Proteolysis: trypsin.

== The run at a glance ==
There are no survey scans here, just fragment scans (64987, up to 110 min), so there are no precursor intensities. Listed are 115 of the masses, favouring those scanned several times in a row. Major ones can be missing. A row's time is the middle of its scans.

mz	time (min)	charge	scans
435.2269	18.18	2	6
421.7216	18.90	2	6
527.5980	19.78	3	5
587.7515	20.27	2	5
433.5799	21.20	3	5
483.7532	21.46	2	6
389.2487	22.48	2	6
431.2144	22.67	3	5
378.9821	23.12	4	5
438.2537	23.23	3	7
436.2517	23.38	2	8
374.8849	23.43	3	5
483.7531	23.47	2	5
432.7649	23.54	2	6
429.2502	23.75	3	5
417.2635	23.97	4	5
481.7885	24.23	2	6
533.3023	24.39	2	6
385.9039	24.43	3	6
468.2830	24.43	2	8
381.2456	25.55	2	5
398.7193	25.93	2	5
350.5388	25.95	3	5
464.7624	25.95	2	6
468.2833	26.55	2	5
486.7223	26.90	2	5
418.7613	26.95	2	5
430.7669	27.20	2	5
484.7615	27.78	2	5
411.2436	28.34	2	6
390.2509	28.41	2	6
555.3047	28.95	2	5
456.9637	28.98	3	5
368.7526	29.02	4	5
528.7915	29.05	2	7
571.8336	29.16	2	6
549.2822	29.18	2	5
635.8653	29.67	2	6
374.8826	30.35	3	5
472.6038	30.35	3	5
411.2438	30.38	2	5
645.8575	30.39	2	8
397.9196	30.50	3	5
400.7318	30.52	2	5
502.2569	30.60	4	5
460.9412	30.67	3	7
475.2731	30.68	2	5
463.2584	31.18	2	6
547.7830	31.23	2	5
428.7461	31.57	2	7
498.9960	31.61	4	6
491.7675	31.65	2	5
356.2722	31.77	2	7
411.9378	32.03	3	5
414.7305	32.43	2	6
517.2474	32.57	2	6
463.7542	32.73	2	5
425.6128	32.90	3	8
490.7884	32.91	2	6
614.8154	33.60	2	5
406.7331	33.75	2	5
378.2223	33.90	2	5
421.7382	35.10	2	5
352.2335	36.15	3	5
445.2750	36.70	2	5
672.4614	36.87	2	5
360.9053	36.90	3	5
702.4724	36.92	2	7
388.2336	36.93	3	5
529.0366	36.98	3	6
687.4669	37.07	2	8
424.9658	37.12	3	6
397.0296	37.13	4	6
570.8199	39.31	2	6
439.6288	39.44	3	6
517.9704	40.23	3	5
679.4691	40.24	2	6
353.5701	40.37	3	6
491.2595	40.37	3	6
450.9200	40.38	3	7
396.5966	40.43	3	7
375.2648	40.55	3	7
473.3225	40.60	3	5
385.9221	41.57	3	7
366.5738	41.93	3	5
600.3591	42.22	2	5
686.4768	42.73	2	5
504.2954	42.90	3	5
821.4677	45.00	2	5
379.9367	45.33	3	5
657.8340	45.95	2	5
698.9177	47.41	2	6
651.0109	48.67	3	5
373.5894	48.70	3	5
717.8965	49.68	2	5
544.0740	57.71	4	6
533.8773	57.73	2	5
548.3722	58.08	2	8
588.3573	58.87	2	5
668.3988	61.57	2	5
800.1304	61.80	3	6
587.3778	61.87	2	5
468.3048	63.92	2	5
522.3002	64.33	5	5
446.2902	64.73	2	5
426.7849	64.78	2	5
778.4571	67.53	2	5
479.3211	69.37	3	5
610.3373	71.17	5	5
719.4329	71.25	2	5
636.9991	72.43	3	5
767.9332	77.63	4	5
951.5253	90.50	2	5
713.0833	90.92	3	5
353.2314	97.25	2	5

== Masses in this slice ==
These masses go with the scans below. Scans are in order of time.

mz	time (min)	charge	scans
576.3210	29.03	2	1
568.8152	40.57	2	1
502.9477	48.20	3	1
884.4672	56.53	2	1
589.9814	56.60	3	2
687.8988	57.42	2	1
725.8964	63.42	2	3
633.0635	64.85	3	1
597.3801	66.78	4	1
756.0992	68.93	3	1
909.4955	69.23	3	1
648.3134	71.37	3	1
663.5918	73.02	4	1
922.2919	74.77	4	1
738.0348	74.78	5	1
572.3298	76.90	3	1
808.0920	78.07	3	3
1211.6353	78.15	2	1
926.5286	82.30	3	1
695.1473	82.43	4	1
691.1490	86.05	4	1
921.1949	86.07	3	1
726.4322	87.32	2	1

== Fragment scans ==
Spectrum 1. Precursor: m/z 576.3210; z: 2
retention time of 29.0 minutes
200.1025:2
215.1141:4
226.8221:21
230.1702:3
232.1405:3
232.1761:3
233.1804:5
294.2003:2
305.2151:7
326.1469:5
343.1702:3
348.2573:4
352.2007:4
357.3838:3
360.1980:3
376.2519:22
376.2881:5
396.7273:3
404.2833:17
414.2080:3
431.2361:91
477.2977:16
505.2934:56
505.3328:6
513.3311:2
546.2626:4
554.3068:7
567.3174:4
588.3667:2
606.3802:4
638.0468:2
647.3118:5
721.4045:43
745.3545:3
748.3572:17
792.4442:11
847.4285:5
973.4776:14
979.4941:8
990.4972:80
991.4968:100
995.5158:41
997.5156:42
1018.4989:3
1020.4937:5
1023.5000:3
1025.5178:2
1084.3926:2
Likeliest peptide: (+304.21)-VTTDAQGR 0.99
Fragment matches:
y2-NH3 215.11
y2 232.14
tag ion 305.22
y3-NH3 343.17
y3 360.20
a1 376.29
b1 404.28
y4-NH3 414.21
y4 431.24
b2 505.33
y5 546.26
parent-H2O++ 567.32
b3-H2O 588.37
b3 606.38
y6 647.31
b4 721.40
y7 748.36
b5 792.44

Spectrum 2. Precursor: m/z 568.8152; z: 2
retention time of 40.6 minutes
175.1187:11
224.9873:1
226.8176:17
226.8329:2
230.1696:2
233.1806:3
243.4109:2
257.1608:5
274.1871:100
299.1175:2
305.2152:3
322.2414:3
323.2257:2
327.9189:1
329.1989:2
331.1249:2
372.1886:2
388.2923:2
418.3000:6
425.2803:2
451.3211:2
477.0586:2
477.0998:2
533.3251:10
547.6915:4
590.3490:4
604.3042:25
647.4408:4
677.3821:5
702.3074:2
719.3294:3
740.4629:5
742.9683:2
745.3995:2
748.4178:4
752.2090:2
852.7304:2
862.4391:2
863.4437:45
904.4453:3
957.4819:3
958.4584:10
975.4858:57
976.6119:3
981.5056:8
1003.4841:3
Likeliest peptide: (+304.21)-LDGSADVR 0.99
Fragment matches:
y1 175.12
y2-NH3 257.16
y2 274.19
tag ion 305.22
internal DGSA 331.12
y3-NH3 372.19
b1 418.30
b2 533.33
b3 590.35
y6 604.30
b4 677.38
y7-NH3 702.31
y7 719.33
b5 748.42
b6 863.44

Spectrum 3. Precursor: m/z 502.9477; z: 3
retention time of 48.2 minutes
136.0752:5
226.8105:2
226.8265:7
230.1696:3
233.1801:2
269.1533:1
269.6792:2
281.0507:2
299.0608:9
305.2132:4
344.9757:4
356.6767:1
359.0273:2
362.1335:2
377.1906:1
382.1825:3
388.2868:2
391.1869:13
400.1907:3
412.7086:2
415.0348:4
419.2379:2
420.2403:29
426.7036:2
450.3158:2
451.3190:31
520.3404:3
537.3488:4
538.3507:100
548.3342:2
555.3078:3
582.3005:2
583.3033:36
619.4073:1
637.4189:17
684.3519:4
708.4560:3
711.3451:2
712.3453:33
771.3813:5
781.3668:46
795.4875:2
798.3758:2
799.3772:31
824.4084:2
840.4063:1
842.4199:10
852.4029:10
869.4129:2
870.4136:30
Likeliest peptide: (+304.21)-DYESAVSK(+304.21) 0.99
Fragment matches:
imm Y 136.08
y2++ 269.68
tag ion 305.21
b1 420.24
y1 451.32
y2-H2O 520.34
y2 538.35
a2 555.31
b2 583.30
y3-H2O 619.41
y3 637.42
a3 684.35
y4 708.46
b3 712.35
a4 771.38
b4-H2O 781.37
y5 795.49
b4 799.38
a5 842.42
b5-H2O 852.40
b5 870.41

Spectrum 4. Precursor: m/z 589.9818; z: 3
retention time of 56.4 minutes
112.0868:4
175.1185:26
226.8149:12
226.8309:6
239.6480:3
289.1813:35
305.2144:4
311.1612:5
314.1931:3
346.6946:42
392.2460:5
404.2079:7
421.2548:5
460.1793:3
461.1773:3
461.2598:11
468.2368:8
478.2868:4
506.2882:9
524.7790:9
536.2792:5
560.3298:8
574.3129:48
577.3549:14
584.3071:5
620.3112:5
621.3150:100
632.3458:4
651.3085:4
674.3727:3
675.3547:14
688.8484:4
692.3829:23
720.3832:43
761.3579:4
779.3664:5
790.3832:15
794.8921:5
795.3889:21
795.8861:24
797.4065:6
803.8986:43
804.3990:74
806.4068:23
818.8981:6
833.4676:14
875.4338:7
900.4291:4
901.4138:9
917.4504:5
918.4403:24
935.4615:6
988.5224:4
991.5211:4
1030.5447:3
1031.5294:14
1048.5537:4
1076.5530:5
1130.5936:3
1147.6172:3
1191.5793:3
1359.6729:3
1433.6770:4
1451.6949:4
Likeliest peptide: (+304.21)-SNDVIQDDVFRR 0.99
Fragment matches:
imm R-NH3 112.09
y1 175.12
y3++ 239.65
y4++ 289.18
tag ion 305.21
y2-NH3 314.19
y5++ 346.69
b1 392.25
y6++ 404.21
y3-NH3 461.26
y7++ 468.24
y3 478.29
b2 506.29
y8++ 524.78
y4-NH3 560.33
y9++ 574.31
y4 577.35
parent-NH3+++ 584.31
b3 621.32
y5-H2O 674.37
y5-NH3 675.35
y11++ 688.85
y5 692.38
b4 720.38
y6-NH3 790.38
b11++ 797.41
b5 833.47
y7-H2O 917.45
y7-NH3 918.44
y7 935.46
y8-H2O 1030.54
y8-NH3 1031.53
y8 1048.55
b7 1076.55
y9-NH3 1130.59
y9 1147.62
b8 1191.58
y11-NH3 1359.67

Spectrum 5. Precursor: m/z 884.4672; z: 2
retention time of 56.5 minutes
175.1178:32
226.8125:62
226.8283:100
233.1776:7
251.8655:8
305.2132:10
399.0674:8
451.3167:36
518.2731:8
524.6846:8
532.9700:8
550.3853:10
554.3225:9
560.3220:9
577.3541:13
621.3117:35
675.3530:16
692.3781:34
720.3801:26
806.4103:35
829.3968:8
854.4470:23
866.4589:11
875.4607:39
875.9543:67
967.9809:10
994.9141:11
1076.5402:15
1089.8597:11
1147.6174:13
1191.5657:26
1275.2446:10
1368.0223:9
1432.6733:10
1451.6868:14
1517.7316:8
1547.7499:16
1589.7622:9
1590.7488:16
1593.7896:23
The same neutral mass as scan 4, at another charge and at about the same time. The peaks in common include scan 4's b3, b4, b7, b8, y1, y4, y5 and y9.
Likeliest peptide: (+304.21)-SNDVIQDDVFRR 0.90
Fragment matches:
y1 175.12
tag ion 305.21
y4-NH3 560.32
y4 577.35
b3 621.31
y5-NH3 675.35
y5 692.38
b4 720.38
parent-H2O++ 875.46
parent-NH3++ 875.95
b7 1076.54
y9 1147.62
b8 1191.57
b11 1593.79

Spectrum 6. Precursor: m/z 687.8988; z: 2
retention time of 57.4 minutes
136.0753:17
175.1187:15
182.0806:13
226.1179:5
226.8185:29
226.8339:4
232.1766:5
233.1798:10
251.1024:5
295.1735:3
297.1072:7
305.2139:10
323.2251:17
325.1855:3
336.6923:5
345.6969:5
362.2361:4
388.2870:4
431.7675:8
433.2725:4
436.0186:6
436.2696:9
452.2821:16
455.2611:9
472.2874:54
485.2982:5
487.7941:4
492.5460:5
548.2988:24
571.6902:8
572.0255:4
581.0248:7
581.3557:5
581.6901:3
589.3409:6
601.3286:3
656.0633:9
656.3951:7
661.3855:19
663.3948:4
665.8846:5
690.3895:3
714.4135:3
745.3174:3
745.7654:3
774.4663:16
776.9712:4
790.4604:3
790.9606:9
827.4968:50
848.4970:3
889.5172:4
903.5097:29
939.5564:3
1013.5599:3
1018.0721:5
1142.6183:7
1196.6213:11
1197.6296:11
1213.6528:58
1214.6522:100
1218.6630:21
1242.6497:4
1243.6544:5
Likeliest peptide: (+304.21)-GADLIEPTVR 0.99
Fragment matches:
y1 175.12
tag ion 305.21
b1 362.24
b2 433.27
y4-NH3 455.26
y4 472.29
b3 548.30
y5 601.33
b4 661.39
y6 714.41
b5 774.47
y7 827.50
b6 903.51
y9 1013.56

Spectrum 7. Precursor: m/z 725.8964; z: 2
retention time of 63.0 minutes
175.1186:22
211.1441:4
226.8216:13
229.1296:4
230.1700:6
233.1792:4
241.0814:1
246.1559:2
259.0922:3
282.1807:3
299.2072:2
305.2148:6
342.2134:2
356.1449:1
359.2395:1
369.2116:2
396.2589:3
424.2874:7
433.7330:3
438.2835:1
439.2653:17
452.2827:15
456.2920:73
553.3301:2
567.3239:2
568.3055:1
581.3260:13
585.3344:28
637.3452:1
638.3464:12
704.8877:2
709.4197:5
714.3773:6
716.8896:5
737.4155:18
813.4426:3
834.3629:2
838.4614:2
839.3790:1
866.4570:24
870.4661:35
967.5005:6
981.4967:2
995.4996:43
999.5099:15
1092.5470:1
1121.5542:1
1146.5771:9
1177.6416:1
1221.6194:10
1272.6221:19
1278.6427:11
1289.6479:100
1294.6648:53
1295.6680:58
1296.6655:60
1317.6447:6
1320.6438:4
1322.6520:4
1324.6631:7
Likeliest peptide: (+304.21)-FEGVEEPLAR 0.99
Fragment matches:
y1 175.12
internal PL 211.14
y2-NH3 229.13
internal EE-H2O 241.08
y2 246.16
internal EE 259.09
internal PLA 282.18
tag ion 305.21
y3-NH3 342.21
internal EEP 356.14
y3 359.24
a1 424.29
y4-H2O 438.28
y4-NH3 439.27
b1 452.28
y4 456.29
a2 553.33
y5-H2O 567.32
y5-NH3 568.31
b2 581.33
y5 585.33
b3 638.35
a4 709.42
y6 714.38
parent-H2O++ 716.89
b4 737.42
y7 813.44
a5 838.46
b5 866.46
y8 870.47
a6 967.50
y9-H2O 981.50
b6 995.50
y9 999.51
b7 1092.55

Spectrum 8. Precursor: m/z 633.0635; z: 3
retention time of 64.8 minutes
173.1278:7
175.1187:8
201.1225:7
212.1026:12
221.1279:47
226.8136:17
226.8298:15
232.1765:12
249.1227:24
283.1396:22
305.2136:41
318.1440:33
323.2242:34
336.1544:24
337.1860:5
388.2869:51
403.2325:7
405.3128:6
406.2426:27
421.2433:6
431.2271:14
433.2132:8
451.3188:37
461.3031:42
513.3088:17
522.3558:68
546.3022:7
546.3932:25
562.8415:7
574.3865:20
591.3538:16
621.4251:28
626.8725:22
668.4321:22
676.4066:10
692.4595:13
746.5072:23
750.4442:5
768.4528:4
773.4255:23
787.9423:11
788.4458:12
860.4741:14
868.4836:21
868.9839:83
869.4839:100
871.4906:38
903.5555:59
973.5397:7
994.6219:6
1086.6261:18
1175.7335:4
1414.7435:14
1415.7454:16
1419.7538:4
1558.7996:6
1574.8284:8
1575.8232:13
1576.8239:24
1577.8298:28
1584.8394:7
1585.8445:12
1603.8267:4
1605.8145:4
Likeliest peptide: TFSIIK(+304.21)PNAVAK(+304.21) 0.99
Fragment matches:
a2 221.13
b2 249.12
internal PNA 283.14
tag ion 305.21
b3-H2O 318.14
b3 336.15
b4-H2O 431.23
y1 451.32
y2 522.36
y3 621.43
y7++ 668.43
y4 692.46
internal SIIK(+304.21) 746.51
y6 903.56
b6 994.62

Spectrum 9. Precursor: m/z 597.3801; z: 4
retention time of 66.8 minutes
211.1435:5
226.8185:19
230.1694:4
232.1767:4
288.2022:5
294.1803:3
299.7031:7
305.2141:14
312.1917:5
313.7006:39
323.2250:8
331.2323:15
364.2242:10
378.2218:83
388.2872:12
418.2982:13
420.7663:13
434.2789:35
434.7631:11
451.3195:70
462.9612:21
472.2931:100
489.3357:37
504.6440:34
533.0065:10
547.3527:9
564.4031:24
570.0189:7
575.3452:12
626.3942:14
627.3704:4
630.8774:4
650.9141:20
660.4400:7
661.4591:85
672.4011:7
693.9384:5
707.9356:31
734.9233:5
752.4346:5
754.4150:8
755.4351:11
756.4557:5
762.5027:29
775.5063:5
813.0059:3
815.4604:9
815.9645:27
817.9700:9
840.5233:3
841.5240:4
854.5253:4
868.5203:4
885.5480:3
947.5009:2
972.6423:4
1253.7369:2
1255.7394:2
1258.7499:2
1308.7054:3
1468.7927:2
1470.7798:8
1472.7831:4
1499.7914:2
Likeliest peptide: (+304.21)-IAHEIK(+304.21)NPLTPIK(+304.21) 0.99
Fragment matches:
internal PL 211.14
internal PLT-H2O 294.18
tag ion 305.21
internal PLT 312.19
b3++ 313.70
y3++ 331.23
b4++ 378.22
b1 418.30
b6+++ 434.28
b5++ 434.76
y1 451.32
b7+++ 472.29
b2 489.34
b8+++ 504.64
internal K(+304.21)N 547.35
y2 564.40
b3 626.39
b6++ 650.91
internal IK(+304.21)N 660.44
y3 661.46
b7++ 707.94
b4 755.44
b8++ 756.46
y4 762.50
b9++ 813.01
a5 840.52
b10-H2O++ 854.53
b5 868.52
y6 972.64

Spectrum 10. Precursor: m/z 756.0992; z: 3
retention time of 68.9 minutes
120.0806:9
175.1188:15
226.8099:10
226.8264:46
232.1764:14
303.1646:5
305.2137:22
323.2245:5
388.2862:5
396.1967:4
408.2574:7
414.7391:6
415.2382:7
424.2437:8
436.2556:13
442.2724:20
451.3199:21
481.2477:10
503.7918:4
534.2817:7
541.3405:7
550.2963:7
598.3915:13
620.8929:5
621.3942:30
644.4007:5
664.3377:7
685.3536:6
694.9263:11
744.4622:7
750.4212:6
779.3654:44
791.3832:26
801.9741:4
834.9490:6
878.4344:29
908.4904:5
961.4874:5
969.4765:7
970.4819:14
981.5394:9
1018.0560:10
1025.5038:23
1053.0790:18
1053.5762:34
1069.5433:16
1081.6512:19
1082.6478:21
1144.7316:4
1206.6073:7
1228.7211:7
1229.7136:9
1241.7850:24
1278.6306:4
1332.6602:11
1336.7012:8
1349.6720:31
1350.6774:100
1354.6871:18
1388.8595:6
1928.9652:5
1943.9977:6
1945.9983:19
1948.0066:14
Likeliest peptide: (+304.21)-MNNDVFPNK(+304.21)FK(+304.21) 0.99
Fragment matches:
imm F 120.08
tag ion 305.21
a1 408.26
b1 436.26
y1 451.32
b2 550.30
y2 598.39
y5++ 621.39
internal PNK(+304.21) 644.40
b3 664.34
y6++ 694.93
y7++ 744.46
parent-NH3+++ 750.42
b4 779.37
y8++ 801.97
b9++ 834.95
b5 878.43
b10++ 908.49
b6 1025.50
y4 1144.73
y5 1241.79
y6 1388.86

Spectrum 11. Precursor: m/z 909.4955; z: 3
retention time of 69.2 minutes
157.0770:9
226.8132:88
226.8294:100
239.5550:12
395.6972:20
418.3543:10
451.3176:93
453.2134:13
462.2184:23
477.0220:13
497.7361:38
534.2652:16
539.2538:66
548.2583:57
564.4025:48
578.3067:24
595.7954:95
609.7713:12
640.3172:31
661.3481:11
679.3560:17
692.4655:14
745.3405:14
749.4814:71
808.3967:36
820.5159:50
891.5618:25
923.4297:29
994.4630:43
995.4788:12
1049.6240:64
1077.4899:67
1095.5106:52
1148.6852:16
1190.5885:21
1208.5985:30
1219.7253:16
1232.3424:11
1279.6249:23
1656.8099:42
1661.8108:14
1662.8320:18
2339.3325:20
Likeliest peptide: (+304.21)-SGETEDATIADLAVGTAAGQIK(+304.21) 0.99
Fragment matches:
y1 451.32
y2 564.40
b3 578.31
b4-H2O 661.35
b4 679.36
y3 692.47
y4 749.48
b5 808.40
y5 820.52
y6 891.56
b6 923.43
b7 994.46
y8 1049.62
b8-H2O 1077.49
b8 1095.51
y9 1148.69
b9-H2O 1190.59
b9 1208.60
y10 1219.73
b10 1279.62

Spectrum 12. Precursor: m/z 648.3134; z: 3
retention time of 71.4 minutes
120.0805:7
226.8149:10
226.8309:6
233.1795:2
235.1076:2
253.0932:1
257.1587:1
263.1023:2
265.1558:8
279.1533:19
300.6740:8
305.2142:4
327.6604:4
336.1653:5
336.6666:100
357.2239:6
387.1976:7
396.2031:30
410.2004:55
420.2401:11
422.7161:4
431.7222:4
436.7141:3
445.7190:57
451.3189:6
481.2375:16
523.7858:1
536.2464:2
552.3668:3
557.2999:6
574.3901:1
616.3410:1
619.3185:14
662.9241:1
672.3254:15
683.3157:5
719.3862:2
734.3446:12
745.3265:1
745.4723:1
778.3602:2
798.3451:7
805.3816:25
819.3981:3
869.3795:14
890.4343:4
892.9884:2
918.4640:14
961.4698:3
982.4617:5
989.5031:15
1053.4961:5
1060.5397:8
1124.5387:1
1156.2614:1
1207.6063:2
Likeliest peptide: (+304.21)-DHDFAAIADFDM(+15.99)VR 0.99
Fragment matches:
imm F 120.08
internal DF-CO 235.11
internal HD 253.09
y2-NH3 257.16
internal DF 263.10
b2++ 279.15
tag ion 305.21
b3-H2O++ 327.66
b3++ 336.67
y3-CH4SO 357.22
b4++ 410.20
b1 420.24
b5-H2O++ 436.71
b5++ 445.72
b6++ 481.24
y4 536.25
b2 557.30
y5-CH4SO 619.32
b3 672.33
y5 683.32
y6-CH4SO 734.34
y6 798.35
y7-CH4SO 805.38
b4 819.40
y7 869.38
b5 890.43
y8-CH4SO 918.46
b6 961.47
y8 982.46
y9-CH4SO 989.50
y9 1053.50
y10-CH4SO 1060.54
y10 1124.54
y11-CH4SO 1207.61

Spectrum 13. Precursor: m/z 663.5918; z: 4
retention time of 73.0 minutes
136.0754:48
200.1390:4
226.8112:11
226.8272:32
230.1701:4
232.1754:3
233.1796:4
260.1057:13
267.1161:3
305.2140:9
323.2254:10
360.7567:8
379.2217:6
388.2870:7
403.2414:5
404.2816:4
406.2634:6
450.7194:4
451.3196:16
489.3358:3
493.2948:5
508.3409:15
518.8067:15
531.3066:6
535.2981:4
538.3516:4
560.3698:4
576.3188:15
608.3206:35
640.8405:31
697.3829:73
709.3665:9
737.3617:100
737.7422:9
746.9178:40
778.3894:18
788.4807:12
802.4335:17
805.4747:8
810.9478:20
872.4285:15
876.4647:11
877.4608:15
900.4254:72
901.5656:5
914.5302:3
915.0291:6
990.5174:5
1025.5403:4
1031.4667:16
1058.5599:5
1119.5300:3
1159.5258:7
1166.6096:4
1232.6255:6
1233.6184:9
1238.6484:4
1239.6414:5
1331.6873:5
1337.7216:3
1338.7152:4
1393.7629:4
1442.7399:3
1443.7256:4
Likeliest peptide: (+304.21)-TSDEYMQVLEDNSDK(+304.21)LR 0.99
Fragment matches:
imm Y 136.08
internal MQ 260.11
tag ion 305.21
y3++ 360.76
b1 406.26
b2 493.29
y6++ 518.81
y7++ 576.32
b3 608.32
y8++ 640.84
y9++ 697.38
a4 709.37
b4 737.36
y10++ 746.92
y11-NH3++ 802.43
y11++ 810.95
a5 872.43
y12++ 876.46
b5 900.43
b6 1031.47
b7 1159.53
y9 1393.76

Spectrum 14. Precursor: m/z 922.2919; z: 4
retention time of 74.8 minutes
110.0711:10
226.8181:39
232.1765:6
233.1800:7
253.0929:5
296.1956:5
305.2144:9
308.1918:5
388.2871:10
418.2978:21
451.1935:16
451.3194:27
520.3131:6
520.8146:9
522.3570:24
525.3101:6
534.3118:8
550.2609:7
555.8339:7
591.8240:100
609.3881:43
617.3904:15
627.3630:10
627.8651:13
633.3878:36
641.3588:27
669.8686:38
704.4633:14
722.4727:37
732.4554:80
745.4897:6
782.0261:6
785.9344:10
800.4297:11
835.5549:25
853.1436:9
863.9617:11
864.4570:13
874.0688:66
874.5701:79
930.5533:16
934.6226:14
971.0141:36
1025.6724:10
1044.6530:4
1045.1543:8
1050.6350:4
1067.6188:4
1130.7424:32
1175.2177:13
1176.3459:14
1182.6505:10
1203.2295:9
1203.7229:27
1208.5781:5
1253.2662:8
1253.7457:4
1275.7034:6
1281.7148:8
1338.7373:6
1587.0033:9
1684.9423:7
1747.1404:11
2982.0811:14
Likeliest peptide: (+304.21)-ISQVPTHDVGPYQNVPSK(+304.21)PVVILSAK(+304.21) 0.99
Fragment matches:
imm H 110.07
internal HD 253.09
y3-H2O++ 296.20
tag ion 305.21
b1 418.30
internal PTHD 451.19
y1 451.32
y2 522.36
b7-H2O++ 525.31
b7++ 534.31
internal PTHDV 550.26
b8++ 591.82
y3 609.39
internal PSK(+304.21) 617.39
b3 633.39
b9++ 641.36
b10++ 669.87
y4-H2O 704.46
y4 722.47
b4 732.46
y9++ 782.03
y5 835.55
b13++ 863.96
b13++ M+1 864.46
y11++ 874.07
y11++ M+1 874.57
b6 930.55
y6 934.62
y14++ 1044.65
y14++ M+1 1045.15
b7 1067.62
y8 1130.74
b8 1182.65
y17++ 1203.23
b9 1281.71
b10 1338.74
y11 1747.14

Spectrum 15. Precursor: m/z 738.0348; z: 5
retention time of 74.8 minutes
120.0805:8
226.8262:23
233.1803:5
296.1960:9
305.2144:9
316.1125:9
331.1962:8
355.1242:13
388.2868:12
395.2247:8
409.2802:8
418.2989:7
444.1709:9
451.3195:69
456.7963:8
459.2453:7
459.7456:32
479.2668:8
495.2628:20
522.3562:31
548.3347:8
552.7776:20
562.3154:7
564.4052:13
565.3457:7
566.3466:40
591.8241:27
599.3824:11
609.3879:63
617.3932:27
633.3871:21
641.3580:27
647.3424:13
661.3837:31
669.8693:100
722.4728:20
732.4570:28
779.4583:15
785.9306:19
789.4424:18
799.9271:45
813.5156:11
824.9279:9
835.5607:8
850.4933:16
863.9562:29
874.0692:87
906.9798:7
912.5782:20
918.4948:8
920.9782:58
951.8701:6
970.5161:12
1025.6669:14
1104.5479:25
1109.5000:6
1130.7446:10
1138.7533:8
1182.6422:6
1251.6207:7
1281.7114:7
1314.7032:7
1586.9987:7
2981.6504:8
Same neutral mass as scan 14, at another charge and at about the same time. The peaks in common include that scan's b13++, y1, y2, y3, y4, y5, y8 and y11++.
Likeliest peptide: (+304.21)-ISQVPTHDVGPYQNVPSK(+304.21)PVVILSAK(+304.21) 0.99
Fragment matches:
y3-H2O++ 296.20
tag ion 305.21
y5-H2O++ 409.28
b1 418.30
y1 451.32
y2 522.36
b8++ 591.82
internal PSK(+304.21)-H2O 599.38
y3 609.39
internal PSK(+304.21) 617.39
b3 633.39
b9++ 641.36
b10++ 669.87
y4 722.47
b4 732.46
b12++ 799.93
internal PSK(+304.21)PV 813.52
y5 835.56
b13++ 863.96
y11++ 874.07
internal PSK(+304.21)PVV 912.58
b14++ 920.98
b15++ 970.52
y8 1130.74
b8 1182.64
b9 1281.71
Likely co-fragmented peptide: (+304.21)-EAGVQEADFLANVDK(+304.21) (3+, m/z 738.73): b3 562.32, y2 566.35, b4 661.38, y4 779.46, b5 789.44, y5 850.49, b8 1104.55, b9 1251.62

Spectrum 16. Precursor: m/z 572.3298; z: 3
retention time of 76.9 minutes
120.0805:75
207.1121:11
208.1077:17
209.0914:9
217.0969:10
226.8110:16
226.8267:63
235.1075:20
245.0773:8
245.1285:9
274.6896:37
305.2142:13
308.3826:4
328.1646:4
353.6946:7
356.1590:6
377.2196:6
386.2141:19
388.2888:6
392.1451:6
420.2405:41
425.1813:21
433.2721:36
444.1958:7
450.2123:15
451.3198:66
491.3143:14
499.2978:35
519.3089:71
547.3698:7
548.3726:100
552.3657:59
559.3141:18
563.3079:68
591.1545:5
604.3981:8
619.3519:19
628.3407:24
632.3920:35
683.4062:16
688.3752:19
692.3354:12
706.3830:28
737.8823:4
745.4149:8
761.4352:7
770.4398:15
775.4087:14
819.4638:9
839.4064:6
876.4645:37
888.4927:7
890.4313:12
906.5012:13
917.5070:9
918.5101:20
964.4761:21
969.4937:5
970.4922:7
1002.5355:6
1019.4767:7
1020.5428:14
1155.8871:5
Likeliest peptide: (+304.21)-QWSLSNFPK(+304.21) 0.99
Fragment matches:
imm F 120.08
y2++ 274.69
tag ion 305.21
b1 433.27
y1 451.32
y2 548.37
b2 619.35
b3-H2O 688.38
b3 706.38
b4 819.46
b5-H2O 888.49
b5 906.50
b6-H2O 1002.54
b6 1020.54
Likely co-fragmented peptide: (+304.21)-DVLEDFEIQM(+15.99)R (3+, m/z 572.29): y3 450.21, b2 519.31, b3 632.39, y5 692.34, b4 761.44, y6 839.41, b5 876.46

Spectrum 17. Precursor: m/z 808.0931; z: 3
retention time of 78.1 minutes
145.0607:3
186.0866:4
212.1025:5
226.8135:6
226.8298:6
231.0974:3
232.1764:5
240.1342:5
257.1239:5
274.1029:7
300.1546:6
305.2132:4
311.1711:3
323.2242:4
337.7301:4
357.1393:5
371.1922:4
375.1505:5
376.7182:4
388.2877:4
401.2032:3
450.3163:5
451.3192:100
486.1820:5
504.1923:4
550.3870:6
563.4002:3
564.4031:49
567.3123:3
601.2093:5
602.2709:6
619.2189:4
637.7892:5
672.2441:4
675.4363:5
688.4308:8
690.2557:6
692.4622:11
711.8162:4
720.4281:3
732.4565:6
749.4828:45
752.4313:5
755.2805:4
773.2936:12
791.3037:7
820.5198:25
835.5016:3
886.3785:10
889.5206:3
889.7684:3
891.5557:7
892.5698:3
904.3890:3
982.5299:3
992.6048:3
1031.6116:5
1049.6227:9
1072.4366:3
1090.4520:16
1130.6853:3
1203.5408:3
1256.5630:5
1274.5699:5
Against scan 11, the neutral mass is about 304.21 Da lighter. Shared peaks include scan 11's y1, y2, y3, y4, y5, y6 and y8. Moved by the same mass: that scan's b3 to 274.10, b4 to 375.15, b5 to 504.19, b6 to 619.22, b7 to 690.26.
Likeliest peptide: SGETEDATIADLAVGTAAGQIK(+304.21) 0.99
Fragment matches:
b2 145.06
internal GQ 186.09
internal ET 231.10
internal AGQ 257.12
b3 274.10
internal IAD 300.15
tag ion 305.21
b4-H2O 357.14
internal ADLA 371.19
b4 375.15
internal DATI 401.20
y1 451.32
b5-H2O 486.18
b5 504.19
y2 564.40
b6-H2O 601.21
b6 619.22
b7-H2O 672.24
y3-NH3 675.44
b7 690.26
y3 692.46
y4-NH3 732.46
y4 749.48
b8-H2O 773.29
b8 791.30
y5 820.52
b9-H2O 886.38
y6 891.56
b9 904.39
y7 992.60
y8-H2O 1031.61
y8 1049.62
b11-H2O 1072.44
b11 1090.45
y9-H2O 1130.69
b12 1203.54
b13-H2O 1256.56
b13 1274.57

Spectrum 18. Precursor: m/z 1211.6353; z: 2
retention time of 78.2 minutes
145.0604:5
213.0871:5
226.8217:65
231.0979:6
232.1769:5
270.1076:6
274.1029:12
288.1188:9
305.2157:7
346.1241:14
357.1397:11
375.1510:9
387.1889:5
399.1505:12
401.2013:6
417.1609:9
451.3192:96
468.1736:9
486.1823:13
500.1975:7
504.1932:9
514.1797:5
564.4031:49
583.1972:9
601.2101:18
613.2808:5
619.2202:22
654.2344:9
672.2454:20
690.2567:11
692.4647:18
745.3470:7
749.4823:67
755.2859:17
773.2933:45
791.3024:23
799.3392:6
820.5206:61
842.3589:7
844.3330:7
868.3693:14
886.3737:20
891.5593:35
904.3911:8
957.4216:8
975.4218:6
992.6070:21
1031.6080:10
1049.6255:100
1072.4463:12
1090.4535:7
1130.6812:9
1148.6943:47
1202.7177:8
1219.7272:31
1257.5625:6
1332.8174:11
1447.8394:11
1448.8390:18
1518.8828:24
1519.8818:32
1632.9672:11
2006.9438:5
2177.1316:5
Same neutral mass as scan 17, at another charge and at about the same time. The peaks in common include that scan's y1, y2, y3, y4, y5, y6, y7 and y8.
Likeliest peptide: SGETEDATIADLAVGTAAGQIK(+304.21) 0.99
Fragment matches:
b2 145.06
internal ET-H2O 213.09
internal ET 231.10
internal GET-H2O 270.11
b3 274.10
internal GET 288.12
tag ion 305.22
internal TED 346.12
b4-H2O 357.14
b4 375.15
internal DATI 401.20
internal GETE 417.16
y1 451.32
b5-H2O 486.18
b5 504.19
y2 564.40
b6-H2O 601.21
b6 619.22
b7-H2O 672.25
b7 690.26
y3 692.46
y4 749.48
b8-H2O 773.29
b8 791.30
y5 820.52
b9-H2O 886.37
y6 891.56
b9 904.39
b10-H2O 957.42
b10 975.42
y7 992.61
y8-H2O 1031.61
y8 1049.63
b11-H2O 1072.45
b11 1090.45
y9-H2O 1130.68
y9 1148.69
y10 1219.73
y11 1332.82
y12 1447.84
y12 M+1 1448.84
y13 1518.88
y13 M+1 1519.88

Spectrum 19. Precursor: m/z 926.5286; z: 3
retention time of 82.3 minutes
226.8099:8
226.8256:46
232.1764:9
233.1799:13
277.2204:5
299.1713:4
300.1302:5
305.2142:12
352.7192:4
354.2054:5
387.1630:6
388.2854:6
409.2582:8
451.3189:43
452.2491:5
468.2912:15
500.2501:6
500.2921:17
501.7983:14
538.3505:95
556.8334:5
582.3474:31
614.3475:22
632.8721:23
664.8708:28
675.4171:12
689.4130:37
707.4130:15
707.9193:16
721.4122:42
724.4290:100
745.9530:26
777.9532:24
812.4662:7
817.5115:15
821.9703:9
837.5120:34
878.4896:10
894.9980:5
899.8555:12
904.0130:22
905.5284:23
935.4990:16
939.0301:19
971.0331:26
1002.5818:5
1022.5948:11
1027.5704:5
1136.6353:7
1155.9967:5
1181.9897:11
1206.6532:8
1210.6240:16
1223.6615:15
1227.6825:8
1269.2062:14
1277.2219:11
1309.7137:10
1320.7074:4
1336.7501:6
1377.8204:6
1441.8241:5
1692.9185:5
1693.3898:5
Likeliest peptide: (+304.21)-M(+15.99)K(+304.21)DIDTLISNNALWSK(+304.21) 0.99
Fragment matches:
internal NAL 299.17
internal NNA 300.13
tag ion 305.21
y3-NH3++ 354.21
internal SNNA 387.16
y1 451.32
b1 452.25
b3++ 500.29
y2 538.35
b4++ 556.83
b5++ 614.35
b6++ 664.87
b7++ 721.41
y3 724.43
b8++ 777.95
b9-H2O++ 812.47
y4 837.51
b10++ 878.49
b12++ 971.03
y6 1022.59
b13++ 1027.57
y7 1136.64
y8 1223.66
b5 1227.68
y9 1336.75
b7-CH4SO 1377.82
b7 1441.82

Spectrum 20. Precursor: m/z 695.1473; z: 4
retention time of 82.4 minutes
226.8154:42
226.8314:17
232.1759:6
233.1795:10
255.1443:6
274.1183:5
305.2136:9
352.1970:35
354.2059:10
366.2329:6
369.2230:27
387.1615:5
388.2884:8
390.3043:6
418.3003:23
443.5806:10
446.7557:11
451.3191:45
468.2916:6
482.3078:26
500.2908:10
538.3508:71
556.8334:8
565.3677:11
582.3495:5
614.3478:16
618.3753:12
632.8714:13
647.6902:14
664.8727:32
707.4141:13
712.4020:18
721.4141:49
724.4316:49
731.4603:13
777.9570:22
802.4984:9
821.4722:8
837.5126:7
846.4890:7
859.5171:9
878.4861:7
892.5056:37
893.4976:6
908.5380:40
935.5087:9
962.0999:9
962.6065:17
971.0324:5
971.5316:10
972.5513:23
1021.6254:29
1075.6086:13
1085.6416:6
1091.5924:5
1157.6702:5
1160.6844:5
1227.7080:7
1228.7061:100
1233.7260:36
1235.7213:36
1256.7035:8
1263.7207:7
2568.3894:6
Same neutral mass as scan 19, in a different charge state and at about the same time. Recurring here: that scan's b7++, b8++, b10++, b12++, y1, y2, y3 and y4.
Likeliest peptide: (+304.21)-M(+15.99)K(+304.21)DIDTLISNNALWSK(+304.21) 0.99
Fragment matches:
tag ion 305.21
y3-NH3++ 354.21
internal SNNA 387.16
y1 451.32
b3++ 500.29
y2 538.35
b4++ 556.83
b5++ 614.35
b6++ 664.87
b7-H2O++ 712.40
b7++ 721.41
y3 724.43
b8++ 777.96
b9++ 821.47
y4 837.51
b10++ 878.49
b11++ 935.51
b12++ 971.03
b12++ M+1 971.53
Likely co-fragmented peptide: (+304.21)-LFLTEIPPR (2+, m/z 695.42): y3 369.22, y4 482.31, b2 565.37, b5 908.54, y8 972.55, b6 1021.63

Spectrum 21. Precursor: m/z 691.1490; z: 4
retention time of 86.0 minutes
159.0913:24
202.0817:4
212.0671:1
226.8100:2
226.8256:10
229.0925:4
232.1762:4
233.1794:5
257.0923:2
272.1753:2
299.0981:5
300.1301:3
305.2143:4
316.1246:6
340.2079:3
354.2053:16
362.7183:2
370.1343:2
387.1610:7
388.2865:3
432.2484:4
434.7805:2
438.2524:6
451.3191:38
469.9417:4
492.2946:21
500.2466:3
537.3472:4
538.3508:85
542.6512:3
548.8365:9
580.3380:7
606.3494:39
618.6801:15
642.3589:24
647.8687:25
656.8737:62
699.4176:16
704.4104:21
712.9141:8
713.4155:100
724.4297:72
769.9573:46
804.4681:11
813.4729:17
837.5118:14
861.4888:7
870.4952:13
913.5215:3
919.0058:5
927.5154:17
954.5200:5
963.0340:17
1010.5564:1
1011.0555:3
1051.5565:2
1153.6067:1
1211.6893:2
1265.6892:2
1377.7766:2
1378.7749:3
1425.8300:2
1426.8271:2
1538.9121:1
Relative to scan 20, the neutral mass is about 15.99 Da lighter. The peaks in common include scan 20's y1, y2, y3 and y4. Moved by the same mass, divided by the ion's charge: scan 20's b3++ to 492.29, b4++ to 548.84, b5++ to 606.35, b6++ to 656.87, b7++ to 713.42.
Likeliest peptide: (+304.21)-MK(+304.21)DIDTLISNNALWSK(+304.21) 0.99
Fragment matches:
imm W 159.09
internal SN 202.08
internal NN 229.09
internal NNA 300.13
tag ion 305.21
internal SNN 316.12
y3-NH3++ 354.21
y3++ 362.72
internal SNNA 387.16
b2++ 434.78
y1 451.32
b3++ 492.29
y2 538.35
b4++ 548.84
b5++ 606.35
b6-H2O++ 647.87
b6++ 656.87
b7-H2O++ 704.41
b7++ 713.42
y3 724.43
b8++ 769.96
b9-H2O++ 804.47
b9++ 813.47
y4 837.51
b10-H2O++ 861.49
b10++ 870.50
b11-NH3++ 919.01
b11++ 927.52
b12-NH3++ 954.52
b12++ 963.03
b13-NH3++ 1011.06
b5 1211.69
b7 1425.83
b7 M+1 1426.83
b8 1538.91

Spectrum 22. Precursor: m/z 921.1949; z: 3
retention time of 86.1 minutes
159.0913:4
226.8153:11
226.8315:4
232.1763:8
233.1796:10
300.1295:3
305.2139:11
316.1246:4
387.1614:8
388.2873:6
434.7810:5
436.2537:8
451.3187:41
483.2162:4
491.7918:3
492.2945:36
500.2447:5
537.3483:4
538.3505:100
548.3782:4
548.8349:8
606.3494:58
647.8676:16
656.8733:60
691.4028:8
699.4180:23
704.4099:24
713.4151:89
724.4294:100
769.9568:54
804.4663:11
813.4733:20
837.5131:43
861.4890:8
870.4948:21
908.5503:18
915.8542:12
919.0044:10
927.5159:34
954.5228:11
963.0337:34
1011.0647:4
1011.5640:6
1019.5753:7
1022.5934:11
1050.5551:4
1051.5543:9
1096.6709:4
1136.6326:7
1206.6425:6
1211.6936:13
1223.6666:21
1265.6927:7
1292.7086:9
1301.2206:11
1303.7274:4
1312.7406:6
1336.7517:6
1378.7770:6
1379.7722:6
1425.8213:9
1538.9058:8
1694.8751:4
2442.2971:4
Same neutral mass as scan 21, at another charge and at about the same time. Shared peaks include scan 21's b9++, b10++, b11++, b12++, y1, y2, y3 and y4.
Likeliest peptide: (+304.21)-MK(+304.21)DIDTLISNNALWSK(+304.21) 0.99
Fragment matches:
imm W 159.09
internal NNA 300.13
tag ion 305.21
internal SNN 316.12
internal SNNA 387.16
b2++ 434.78
b1 436.25
y1 451.32
b3++ 492.29
y2 538.35
b4++ 548.83
b5++ 606.35
b6-H2O++ 647.87
b6++ 656.87
b7-H2O++ 704.41
b7++ 713.42
y3 724.43
b8++ 769.96
b9-H2O++ 804.47
b9++ 813.47
y4 837.51
b10-H2O++ 861.49
b10++ 870.49
y5 908.55
b11-NH3++ 919.00
b11++ 927.52
b12-NH3++ 954.52
b12++ 963.03
b13-NH3++ 1011.06
b13-NH3++ M+1 1011.56
b13++ 1019.58
y6 1022.59
b4 1096.67
y7 1136.63
y8-NH3 1206.64
b5 1211.69
y8 1223.67
b6 1312.74
y9 1336.75
b7 1425.82
b8 1538.91

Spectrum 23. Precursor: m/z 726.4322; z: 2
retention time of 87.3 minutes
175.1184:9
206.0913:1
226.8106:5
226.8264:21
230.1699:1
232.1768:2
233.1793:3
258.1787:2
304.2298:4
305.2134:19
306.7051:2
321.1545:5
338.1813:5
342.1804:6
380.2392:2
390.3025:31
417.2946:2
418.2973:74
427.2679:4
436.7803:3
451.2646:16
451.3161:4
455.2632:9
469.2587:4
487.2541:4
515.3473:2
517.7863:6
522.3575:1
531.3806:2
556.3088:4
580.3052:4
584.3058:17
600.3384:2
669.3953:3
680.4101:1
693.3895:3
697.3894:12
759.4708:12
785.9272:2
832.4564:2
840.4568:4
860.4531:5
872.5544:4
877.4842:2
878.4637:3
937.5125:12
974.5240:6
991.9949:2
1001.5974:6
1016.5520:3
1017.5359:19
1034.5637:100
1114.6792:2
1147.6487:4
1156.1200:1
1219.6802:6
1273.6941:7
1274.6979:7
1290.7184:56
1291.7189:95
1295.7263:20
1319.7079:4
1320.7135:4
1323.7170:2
Likeliest peptide: (+304.21)-LPPFIEIYR 0.99
Fragment matches:
y1 175.12
tag ion 305.21
y2-NH3 321.15
y2 338.18
internal PPF 342.18
a1 390.30
b1 418.30
y3 451.26
internal PPFI 455.26
y7++ 469.26
internal PFIE 487.25
b2 515.35
y8++ 517.79
y4 580.31
internal PPFIE 584.31
internal PFIEI 600.34
y5 693.39
internal PPFIEI 697.39
b4 759.47
y6 840.46
b5 872.55
y7 937.51
b6 1001.60
y8-H2O 1016.55
y8-NH3 1017.54
y8 1034.56
b7 1114.68

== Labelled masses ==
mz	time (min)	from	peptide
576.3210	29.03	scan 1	(+304.21)-VTTDAQGR
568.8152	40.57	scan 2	(+304.21)-LDGSADVR
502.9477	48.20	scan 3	(+304.21)-DYESAVSK(+304.21)
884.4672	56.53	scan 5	(+304.21)-SNDVIQDDVFRR
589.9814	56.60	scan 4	(+304.21)-SNDVIQDDVFRR
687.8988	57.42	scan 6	(+304.21)-GADLIEPTVR
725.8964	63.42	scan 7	(+304.21)-FEGVEEPLAR
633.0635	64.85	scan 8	TFSIIK(+304.21)PNAVAK(+304.21)
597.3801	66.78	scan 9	(+304.21)-IAHEIK(+304.21)NPLTPIK(+304.21)
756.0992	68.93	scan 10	(+304.21)-MNNDVFPNK(+304.21)FK(+304.21)
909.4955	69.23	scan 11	(+304.21)-SGETEDATIADLAVGTAAGQIK(+304.21)
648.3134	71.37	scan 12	(+304.21)-DHDFAAIADFDM(+15.99)VR
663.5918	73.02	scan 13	(+304.21)-TSDEYMQVLEDNSDK(+304.21)LR
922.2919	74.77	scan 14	(+304.21)-ISQVPTHDVGPYQNVPSK(+304.21)PVVILSAK(+304.21)
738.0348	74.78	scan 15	(+304.21)-ISQVPTHDVGPYQNVPSK(+304.21)PVVILSAK(+304.21)
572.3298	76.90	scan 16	(+304.21)-QWSLSNFPK(+304.21)
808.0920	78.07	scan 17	SGETEDATIADLAVGTAAGQIK(+304.21)
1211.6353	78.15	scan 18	SGETEDATIADLAVGTAAGQIK(+304.21)
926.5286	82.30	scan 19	(+304.21)-M(+15.99)K(+304.21)DIDTLISNNALWSK(+304.21)
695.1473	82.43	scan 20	(+304.21)-M(+15.99)K(+304.21)DIDTLISNNALWSK(+304.21)
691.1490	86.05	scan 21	(+304.21)-MK(+304.21)DIDTLISNNALWSK(+304.21)
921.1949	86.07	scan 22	(+304.21)-MK(+304.21)DIDTLISNNALWSK(+304.21)
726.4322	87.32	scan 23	(+304.21)-LPPFIEIYR